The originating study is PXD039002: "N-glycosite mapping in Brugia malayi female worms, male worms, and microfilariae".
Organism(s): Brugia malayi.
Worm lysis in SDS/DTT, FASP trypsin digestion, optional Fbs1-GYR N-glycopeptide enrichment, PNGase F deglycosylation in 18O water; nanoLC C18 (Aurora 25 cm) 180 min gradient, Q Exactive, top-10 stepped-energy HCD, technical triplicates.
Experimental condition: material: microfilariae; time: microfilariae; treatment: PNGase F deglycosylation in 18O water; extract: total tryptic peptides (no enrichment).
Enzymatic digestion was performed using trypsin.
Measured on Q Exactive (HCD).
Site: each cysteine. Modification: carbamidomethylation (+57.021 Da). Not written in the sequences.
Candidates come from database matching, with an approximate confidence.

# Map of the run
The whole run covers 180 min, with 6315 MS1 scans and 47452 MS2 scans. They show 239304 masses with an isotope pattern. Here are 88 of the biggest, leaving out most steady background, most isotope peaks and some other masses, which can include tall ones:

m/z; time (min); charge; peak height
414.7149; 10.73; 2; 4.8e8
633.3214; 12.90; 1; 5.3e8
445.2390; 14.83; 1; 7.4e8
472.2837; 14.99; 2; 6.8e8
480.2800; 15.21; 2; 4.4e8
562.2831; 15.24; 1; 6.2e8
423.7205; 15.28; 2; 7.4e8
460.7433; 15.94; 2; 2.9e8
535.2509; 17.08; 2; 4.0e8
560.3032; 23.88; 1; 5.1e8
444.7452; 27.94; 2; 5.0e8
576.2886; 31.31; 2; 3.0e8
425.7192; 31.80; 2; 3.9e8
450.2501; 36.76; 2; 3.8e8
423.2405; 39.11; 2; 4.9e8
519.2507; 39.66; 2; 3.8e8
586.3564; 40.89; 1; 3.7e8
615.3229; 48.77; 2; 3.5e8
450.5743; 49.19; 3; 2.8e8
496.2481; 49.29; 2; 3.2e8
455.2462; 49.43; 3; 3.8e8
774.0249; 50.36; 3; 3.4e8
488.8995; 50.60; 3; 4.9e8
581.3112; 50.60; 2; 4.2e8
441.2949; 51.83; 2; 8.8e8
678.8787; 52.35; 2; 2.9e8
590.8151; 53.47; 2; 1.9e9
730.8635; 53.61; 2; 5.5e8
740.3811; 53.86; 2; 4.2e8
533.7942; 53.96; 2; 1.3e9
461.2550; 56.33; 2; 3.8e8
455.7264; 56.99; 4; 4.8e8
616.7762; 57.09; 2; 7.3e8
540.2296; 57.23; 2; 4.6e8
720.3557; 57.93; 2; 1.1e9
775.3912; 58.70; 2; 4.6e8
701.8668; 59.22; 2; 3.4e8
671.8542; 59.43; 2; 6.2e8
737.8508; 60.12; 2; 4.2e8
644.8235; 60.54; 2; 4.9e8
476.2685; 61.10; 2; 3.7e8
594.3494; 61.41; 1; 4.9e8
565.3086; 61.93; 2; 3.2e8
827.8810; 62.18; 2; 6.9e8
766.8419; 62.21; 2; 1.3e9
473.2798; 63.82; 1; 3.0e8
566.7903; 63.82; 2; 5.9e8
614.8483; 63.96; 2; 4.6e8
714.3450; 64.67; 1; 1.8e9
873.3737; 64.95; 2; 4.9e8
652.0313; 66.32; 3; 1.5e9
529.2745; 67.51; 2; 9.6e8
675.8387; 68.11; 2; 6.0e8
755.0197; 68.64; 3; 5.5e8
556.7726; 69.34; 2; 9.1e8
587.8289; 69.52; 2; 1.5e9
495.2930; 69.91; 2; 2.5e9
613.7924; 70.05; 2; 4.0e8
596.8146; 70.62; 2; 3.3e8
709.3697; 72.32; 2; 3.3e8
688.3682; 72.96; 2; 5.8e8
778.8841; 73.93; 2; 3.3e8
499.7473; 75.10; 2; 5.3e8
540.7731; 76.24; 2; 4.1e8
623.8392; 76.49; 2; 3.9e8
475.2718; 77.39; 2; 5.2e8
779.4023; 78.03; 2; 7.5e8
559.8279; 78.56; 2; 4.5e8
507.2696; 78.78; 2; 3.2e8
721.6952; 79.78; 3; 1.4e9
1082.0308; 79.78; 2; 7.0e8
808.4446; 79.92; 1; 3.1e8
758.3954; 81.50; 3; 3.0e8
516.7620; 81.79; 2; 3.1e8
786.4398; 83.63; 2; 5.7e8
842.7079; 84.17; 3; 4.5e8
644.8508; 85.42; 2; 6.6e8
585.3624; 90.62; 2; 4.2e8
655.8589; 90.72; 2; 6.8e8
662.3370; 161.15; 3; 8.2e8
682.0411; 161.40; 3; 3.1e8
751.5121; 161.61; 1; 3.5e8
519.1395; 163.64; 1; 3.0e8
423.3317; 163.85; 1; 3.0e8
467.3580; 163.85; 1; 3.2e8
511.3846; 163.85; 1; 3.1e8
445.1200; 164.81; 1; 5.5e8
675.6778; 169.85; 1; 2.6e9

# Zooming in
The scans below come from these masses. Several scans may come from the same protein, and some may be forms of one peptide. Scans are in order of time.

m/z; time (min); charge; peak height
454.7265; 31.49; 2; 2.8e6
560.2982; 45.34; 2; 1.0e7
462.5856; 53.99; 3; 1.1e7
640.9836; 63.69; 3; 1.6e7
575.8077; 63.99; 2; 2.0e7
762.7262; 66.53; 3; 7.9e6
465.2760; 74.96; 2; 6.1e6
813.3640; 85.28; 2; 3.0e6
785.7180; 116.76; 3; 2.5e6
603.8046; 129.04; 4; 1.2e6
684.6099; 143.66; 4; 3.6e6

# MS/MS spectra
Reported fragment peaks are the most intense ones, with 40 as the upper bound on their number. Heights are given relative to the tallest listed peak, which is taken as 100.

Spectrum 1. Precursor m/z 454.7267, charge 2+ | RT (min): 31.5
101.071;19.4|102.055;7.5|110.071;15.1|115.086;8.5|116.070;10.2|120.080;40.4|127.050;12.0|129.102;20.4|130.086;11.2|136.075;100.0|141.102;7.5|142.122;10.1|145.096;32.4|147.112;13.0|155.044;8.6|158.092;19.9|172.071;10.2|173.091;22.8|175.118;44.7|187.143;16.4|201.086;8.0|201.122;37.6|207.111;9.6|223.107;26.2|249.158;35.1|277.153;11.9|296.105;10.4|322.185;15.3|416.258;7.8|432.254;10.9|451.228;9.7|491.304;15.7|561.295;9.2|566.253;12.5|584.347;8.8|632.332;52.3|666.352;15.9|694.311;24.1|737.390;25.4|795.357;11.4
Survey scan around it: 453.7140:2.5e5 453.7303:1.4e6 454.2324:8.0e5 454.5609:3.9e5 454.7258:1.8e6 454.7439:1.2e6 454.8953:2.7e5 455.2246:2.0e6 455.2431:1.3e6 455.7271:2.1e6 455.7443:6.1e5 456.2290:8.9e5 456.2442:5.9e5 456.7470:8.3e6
Match: LTQDEFR, probability 99%
Marked peaks: 175.118 = y1; 322.185 = y2; 451.228 = y3; 566.253 = y4; 694.311 = y5; 795.357 = y6; 158.092 = y1-NH3; 187.143 = a2; 101.071 = Q immonium; 102.055 = E immonium; 120.080 = F immonium

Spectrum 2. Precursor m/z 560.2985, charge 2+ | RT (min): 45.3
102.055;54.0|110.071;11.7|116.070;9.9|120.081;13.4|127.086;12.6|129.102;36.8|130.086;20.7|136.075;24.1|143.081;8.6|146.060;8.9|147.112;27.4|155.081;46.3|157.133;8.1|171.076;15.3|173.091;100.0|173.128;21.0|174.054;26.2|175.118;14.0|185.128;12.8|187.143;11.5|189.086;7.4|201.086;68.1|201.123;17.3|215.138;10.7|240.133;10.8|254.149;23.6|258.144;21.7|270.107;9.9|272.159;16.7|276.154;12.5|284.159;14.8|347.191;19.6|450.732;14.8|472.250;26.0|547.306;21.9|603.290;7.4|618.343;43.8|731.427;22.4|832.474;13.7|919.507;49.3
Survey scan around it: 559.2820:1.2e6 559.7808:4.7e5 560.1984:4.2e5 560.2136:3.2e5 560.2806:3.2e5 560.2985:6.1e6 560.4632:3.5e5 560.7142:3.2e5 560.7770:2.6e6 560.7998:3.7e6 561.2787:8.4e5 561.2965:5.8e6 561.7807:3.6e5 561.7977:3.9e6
Match: AESTLASLAEK, probability 99%
Marked peaks: 147.112 = y1; 276.154 = y2; 347.191 = y3; 547.306 = y5; 618.343 = y6; 731.427 = y7; 832.474 = y8; 919.507 = y9; 201.086 = b2; 129.102 = y1-H2O; 130.086 = y1-NH3; 258.144 = y2-H2O; 270.107 = b3-H2O; 173.091 = a2; 157.133 = int. LA-CO; 171.076 = int. ST-H2O; 173.128 = int. SL-CO; 185.128 = int. LA; 187.143 = int. TL-CO; 189.086 = int. ST; 201.123 = int. SL; 215.138 = int. TL; 254.149 = int. LAS-H2O; 272.159 = int. LAS; 102.055 = E immonium

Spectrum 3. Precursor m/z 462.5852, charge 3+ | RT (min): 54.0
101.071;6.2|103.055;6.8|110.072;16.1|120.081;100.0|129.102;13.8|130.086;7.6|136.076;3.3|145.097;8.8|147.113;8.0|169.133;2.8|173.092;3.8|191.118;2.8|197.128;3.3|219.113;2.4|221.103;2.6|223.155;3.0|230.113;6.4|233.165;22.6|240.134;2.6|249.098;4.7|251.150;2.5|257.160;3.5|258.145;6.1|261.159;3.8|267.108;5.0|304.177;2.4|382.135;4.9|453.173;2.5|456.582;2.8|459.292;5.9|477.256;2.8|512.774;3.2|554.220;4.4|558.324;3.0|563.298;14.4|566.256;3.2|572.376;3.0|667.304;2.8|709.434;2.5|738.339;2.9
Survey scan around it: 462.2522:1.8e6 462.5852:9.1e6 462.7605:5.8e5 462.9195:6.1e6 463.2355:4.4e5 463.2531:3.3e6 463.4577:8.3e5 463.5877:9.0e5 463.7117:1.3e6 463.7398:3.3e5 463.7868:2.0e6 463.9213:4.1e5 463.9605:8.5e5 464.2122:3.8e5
Match: FLTADEHIALQK, probability 99%
Marked peaks: 147.113 = y1; 459.292 = y4; 572.376 = y5; 709.434 = y6; 477.256 = y8^2; 512.774 = y9^2; 563.298 = y10^2; 261.159 = b2; 129.102 = y1-H2O; 130.086 = y1-NH3; 257.160 = y2-H2O; 258.145 = y2-NH3; 233.165 = a2; 456.582 = p-H2O^3; 145.097 = int. TA-CO; 173.092 = int. TA; 223.155 = int. HI-CO; 249.098 = int. EH-H2O; 251.150 = int. HI; 267.108 = int. EH; 382.135 = int. DEH; 453.173 = int. ADEH; 101.071 = Q immonium; 110.072 = H immonium; 120.081 = F immonium

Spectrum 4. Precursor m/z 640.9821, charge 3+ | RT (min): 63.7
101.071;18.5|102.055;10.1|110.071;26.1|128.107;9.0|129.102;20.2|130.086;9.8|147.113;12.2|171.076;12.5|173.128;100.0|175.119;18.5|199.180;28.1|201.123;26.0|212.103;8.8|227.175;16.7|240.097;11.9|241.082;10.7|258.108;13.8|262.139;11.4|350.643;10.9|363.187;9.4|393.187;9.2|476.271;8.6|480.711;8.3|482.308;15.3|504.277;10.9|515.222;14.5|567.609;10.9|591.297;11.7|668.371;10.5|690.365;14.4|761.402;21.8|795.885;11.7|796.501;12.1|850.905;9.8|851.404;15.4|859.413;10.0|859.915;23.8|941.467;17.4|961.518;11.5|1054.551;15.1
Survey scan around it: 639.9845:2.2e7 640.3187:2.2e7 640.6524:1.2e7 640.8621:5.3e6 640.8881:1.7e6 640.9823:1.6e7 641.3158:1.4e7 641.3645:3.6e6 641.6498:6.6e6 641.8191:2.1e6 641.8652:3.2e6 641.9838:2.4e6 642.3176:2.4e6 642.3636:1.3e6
Match: EEAHHNLESLAVDLTDK, probability 99%
Marked peaks: 147.113 = y1; 262.139 = y2; 363.187 = y3; 476.271 = y4; 591.297 = y5; 690.365 = y6; 761.402 = y7; 961.518 = y9; 480.711 = b8^2; 129.102 = y1-H2O; 130.086 = y1-NH3; 241.082 = b2-H2O; 350.643 = b6-H2O^2; 515.222 = b9-H2O^2; 102.055 = a1; 110.071 = H immonium

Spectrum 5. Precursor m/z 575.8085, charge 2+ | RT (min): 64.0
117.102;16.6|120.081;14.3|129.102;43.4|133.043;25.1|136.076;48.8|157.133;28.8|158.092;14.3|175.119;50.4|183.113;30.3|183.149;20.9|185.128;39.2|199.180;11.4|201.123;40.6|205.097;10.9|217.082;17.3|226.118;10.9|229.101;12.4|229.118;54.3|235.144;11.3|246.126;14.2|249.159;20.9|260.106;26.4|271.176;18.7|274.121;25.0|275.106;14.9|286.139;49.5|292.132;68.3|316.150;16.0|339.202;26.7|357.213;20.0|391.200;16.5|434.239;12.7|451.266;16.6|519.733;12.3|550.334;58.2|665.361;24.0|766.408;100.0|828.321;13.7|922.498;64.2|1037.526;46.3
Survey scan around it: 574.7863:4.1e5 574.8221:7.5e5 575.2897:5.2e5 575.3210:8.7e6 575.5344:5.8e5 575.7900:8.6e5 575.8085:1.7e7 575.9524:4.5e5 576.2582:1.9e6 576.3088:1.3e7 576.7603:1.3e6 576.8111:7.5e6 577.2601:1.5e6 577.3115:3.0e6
Match: IDGVTDVYLR, probability 99%
Marked peaks: 175.119 = y1; 451.266 = y3; 550.334 = y4; 665.361 = y5; 766.408 = y6; 922.498 = y8; 1037.526 = y9; 229.118 = b2; 286.139 = b3; 158.092 = y1-NH3; 271.176 = y2-NH3; 434.239 = y3-NH3; 201.123 = a2; 217.082 = int. TD; 316.150 = int. VTD; 136.076 = Y immonium

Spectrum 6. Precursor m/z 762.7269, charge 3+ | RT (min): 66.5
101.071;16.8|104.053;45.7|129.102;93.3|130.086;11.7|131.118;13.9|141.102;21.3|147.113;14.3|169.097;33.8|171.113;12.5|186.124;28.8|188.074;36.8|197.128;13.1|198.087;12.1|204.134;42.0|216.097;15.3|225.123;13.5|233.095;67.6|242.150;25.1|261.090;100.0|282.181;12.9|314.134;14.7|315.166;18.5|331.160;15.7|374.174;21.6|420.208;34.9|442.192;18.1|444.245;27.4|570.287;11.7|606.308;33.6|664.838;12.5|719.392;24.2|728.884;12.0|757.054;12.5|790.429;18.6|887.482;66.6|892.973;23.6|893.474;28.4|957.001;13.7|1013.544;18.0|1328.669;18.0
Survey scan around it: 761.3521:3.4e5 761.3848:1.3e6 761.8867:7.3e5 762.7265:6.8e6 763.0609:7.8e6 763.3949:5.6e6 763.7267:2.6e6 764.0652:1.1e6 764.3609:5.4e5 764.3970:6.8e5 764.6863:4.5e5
Match: MELQNTLKPTDQPALSVSEGK, probability 99%
Marked peaks: 147.113 = y1; 204.134 = y2; 420.208 = y4; 606.308 = y6; 719.392 = y7; 790.429 = y8; 887.482 = y9; 444.245 = y9^2; 1328.669 = y13; 664.838 = y13^2; 728.884 = y14^2; 892.973 = y17^2; 957.001 = y18^2; 1013.544 = y19^2; 261.090 = b2; 374.174 = b3; 129.102 = y1-H2O; 130.086 = y1-NH3; 186.124 = y2-H2O; 315.166 = y3-H2O; 570.287 = b10-NH3^2; 233.095 = a2; 757.054 = p-NH3^3; 141.102 = int. PA-CO; 169.097 = int. PA; 198.087 = int. NT-H2O; 216.097 = int. NT; 242.150 = int. LQ; 282.181 = int. PAL; 314.134 = int. PTD; 442.192 = int. PTDQ; 101.071 = Q immonium; 104.053 = M immonium; 893.474 = y17^2 isotope

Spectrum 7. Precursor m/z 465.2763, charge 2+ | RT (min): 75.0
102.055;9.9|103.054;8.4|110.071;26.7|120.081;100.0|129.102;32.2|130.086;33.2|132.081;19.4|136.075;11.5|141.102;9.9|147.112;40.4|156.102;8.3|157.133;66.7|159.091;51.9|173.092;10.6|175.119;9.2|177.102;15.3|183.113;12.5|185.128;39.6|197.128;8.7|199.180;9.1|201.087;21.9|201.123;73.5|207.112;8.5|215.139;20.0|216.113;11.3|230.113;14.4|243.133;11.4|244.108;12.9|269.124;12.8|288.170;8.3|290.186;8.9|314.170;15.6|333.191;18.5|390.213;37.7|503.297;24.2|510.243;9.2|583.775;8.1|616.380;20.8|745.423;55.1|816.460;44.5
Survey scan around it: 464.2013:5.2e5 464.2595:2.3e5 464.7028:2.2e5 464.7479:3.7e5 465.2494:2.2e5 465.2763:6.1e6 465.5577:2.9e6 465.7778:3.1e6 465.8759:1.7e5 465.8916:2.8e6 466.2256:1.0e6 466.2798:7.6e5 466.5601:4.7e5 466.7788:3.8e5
Match: LAELLGWK, probability 99%
Marked peaks: 147.112 = y1; 333.191 = y2; 390.213 = y3; 503.297 = y4; 616.380 = y5; 745.423 = y6; 816.460 = y7; 185.128 = b2; 314.170 = b3; 129.102 = y1-H2O; 130.086 = y1-NH3; 157.133 = a2; 173.092 = int. AE-CO; 201.087 = int. AE; 215.139 = int. EL-CO; 216.113 = int. GW-CO; 243.133 = int. EL; 244.108 = int. GW; 102.055 = E immonium; 159.091 = W immonium

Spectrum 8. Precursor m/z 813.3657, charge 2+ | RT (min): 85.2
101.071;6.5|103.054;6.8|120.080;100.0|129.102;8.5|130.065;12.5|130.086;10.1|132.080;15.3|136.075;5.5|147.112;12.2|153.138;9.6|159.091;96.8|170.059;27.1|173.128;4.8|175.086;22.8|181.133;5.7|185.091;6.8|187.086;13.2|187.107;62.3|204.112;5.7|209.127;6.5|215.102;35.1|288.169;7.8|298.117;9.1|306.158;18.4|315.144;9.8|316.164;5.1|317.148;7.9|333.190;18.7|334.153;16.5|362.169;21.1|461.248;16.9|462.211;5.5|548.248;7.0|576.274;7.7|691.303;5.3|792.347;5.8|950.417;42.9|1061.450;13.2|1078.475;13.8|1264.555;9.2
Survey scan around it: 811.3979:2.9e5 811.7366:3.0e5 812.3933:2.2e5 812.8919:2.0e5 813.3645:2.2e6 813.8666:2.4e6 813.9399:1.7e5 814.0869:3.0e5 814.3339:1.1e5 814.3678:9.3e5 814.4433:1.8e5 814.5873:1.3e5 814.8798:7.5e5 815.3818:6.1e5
Match: DVFWQGTTDDGAWK, probability 99%
Marked peaks: 147.112 = y1; 333.190 = y2; 461.248 = y4; 576.274 = y5; 691.303 = y6; 792.347 = y7; 950.417 = y9; 1078.475 = y10; 1264.555 = y11; 215.102 = b2; 362.169 = b3; 548.248 = b4; 129.102 = y1-H2O; 130.086 = y1-NH3; 316.164 = y2-NH3; 1061.450 = y10-NH3; 187.107 = a2; 306.158 = int. FW-CO; 315.144 = int. WQ; 334.153 = int. FW; 462.211 = int. FWQ; 101.071 = Q immonium; 120.080 = F immonium; 159.091 = W immonium

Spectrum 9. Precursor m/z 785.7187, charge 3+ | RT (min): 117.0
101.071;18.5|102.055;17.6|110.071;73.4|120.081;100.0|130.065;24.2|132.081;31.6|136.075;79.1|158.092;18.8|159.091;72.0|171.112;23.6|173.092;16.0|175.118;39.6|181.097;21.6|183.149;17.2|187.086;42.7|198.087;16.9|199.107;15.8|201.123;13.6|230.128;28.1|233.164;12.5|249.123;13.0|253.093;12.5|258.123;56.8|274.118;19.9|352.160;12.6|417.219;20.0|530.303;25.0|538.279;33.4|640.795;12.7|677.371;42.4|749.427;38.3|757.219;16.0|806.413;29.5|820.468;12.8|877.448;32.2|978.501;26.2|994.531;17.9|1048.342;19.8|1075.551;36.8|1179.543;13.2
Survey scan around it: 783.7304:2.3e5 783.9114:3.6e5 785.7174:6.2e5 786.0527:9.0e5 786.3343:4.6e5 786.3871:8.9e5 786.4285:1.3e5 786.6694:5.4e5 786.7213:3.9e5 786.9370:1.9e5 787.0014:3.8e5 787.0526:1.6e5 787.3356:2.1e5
Match: AWLEDHVDVNTPTAEFIQNR, probability 99%
Marked peaks: 175.118 = y1; 417.219 = y3; 530.303 = y4; 677.371 = y5; 806.413 = y6; 877.448 = y7; 978.501 = y8; 1075.551 = y9; 538.279 = y9^2; 258.123 = b2; 1179.543 = b10; 640.795 = b11^2; 158.092 = y1-NH3; 230.128 = a2; 171.112 = int. TP-CO; 173.092 = int. TA; 181.097 = int. TP-H2O; 199.107 = int. TP; 253.093 = int. DH; 352.160 = int. DHV; 101.071 = Q immonium; 102.055 = E immonium; 110.071 = H immonium; 120.081 = F immonium; 159.091 = W immonium

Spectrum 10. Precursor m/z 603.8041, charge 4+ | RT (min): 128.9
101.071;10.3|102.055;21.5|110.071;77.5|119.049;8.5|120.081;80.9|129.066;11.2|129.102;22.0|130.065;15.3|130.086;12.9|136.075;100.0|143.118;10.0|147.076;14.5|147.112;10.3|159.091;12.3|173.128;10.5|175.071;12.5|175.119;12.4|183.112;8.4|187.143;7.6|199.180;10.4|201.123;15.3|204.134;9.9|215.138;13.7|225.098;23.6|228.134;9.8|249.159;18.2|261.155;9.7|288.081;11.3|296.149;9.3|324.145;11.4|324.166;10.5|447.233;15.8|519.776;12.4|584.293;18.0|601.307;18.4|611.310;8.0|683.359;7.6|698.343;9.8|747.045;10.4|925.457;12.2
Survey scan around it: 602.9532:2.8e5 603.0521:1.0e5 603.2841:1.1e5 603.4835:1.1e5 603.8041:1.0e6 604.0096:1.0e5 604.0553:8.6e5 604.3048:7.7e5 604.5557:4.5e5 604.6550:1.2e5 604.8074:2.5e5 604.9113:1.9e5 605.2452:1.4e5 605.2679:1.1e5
Match: SSVSHLSIDGDLYLNQVHWGGK, probability 99%
Marked peaks: 147.112 = y1; 204.134 = y2; 261.155 = y3; 447.233 = y4; 584.293 = y5; 683.359 = y6; 925.457 = y8; 519.776 = y9^2; 601.307 = y10^2; 175.071 = b2; 611.310 = b6; 698.343 = b7; 129.102 = y1-H2O; 130.086 = y1-NH3; 147.076 = a2; 173.128 = int. LS-CO; 183.112 = int. LS-H2O; 201.123 = int. LS; 225.098 = int. SH; 228.134 = int. LN; 288.081 = int. DGD; 296.149 = int. HW-CO; 324.145 = int. HW; 324.166 = int. VSH; 101.071 = Q immonium; 110.071 = H immonium; 136.075 = Y immonium; 159.091 = W immonium

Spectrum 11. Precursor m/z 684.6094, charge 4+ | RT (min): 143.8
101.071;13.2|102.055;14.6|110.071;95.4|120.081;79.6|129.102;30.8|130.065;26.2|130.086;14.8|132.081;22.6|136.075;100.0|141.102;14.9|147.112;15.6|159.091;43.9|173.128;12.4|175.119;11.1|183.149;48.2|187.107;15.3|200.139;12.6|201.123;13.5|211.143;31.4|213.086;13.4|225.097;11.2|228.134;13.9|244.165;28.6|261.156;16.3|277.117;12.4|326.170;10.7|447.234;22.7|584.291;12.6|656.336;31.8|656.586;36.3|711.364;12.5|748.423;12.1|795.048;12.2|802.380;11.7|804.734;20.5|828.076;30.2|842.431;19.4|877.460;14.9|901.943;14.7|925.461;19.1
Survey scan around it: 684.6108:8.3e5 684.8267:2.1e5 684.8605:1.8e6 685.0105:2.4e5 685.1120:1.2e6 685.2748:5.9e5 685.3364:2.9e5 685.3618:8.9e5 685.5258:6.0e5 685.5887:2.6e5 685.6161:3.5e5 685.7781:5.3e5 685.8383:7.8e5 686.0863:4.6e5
Relative to scan 10, the neutral mass is about 323.22 Da heavier. Shared peaks include scan 10's y1, y3, y4, y5 and y8.
Match: LPLSSVSHLSIDGDLYLNQVHWGGK, probability 90%
Marked peaks: 147.112 = y1; 261.156 = y3; 447.234 = y4; 584.291 = y5; 925.461 = y8; 804.734 = y22^3; 842.431 = y23^3; 656.336 = y24^4; 211.143 = b2; 711.364 = b14^2; 129.102 = y1-H2O; 130.086 = y1-NH3; 187.107 = y2-NH3; 183.149 = a2; 173.128 = int. LS-CO; 200.139 = int. LN-CO; 201.123 = int. LS; 225.097 = int. SH; 228.134 = int. LN; 101.071 = Q immonium; 110.071 = H immonium; 136.075 = Y immonium; 159.091 = W immonium; 656.586 = y24^4 isotope

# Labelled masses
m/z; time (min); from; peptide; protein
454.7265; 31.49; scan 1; LTQDEFR; Hypoxia up-regulated protein 1 (A0A0H5SB56)
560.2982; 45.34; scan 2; AESTLASLAEK; Hypoxia up-regulated protein 1 (A0A0H5SB56)
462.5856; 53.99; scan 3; FLTADEHIALQK; Hypoxia up-regulated protein 1 (A0A0H5SB56)
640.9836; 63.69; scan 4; EEAHHNLESLAVDLTDK; Hypoxia up-regulated protein 1 (A0A0H5SB56)
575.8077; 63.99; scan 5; IDGVTDVYLR; Hypoxia up-regulated protein 1 (A0A0H5SB56)
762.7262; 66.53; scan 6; MELQNTLKPTDQPALSVSEGK; Hypoxia up-regulated protein 1 (A0A0H5SB56)
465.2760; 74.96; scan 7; LAELLGWK; NAD-dependent protein deacetylase (A0A0J9XZ03)
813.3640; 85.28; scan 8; DVFWQGTTDDGAWK; NAD-dependent protein deacetylase (A0A0J9XZ03)
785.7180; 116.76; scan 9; AWLEDHVDVNTPTAEFIQNR; Hypoxia up-regulated protein 1 (A0A0H5SB56)
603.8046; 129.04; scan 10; SSVSHLSIDGDLYLNQVHWGGK; bma-lec-1
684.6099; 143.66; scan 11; LPLSSVSHLSIDGDLYLNQVHWGGK; bma-lec-1

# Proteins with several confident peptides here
- Scans 1, 2, 3, 4, 5, 6 and 9: 7 peptides of Hypoxia up-regulated protein 1 (Bm5992, A0A0H5SB56). These scans cover residues 577-586, 625-635, 755-778, 780-791, 798-817 and 890-910 of its 1005 residues.
- Scans 7 and 8: 2 peptides of NAD-dependent protein deacetylase (Bm10453, A0A0J9XZ03). These scans cover residues 319-340 of its 399 residues.
- Scans 10 and 11: 2 peptides of Galectin (bma-lec-1, A0A0K0JMF7). These scans cover residues 120-144 of its 277 residues.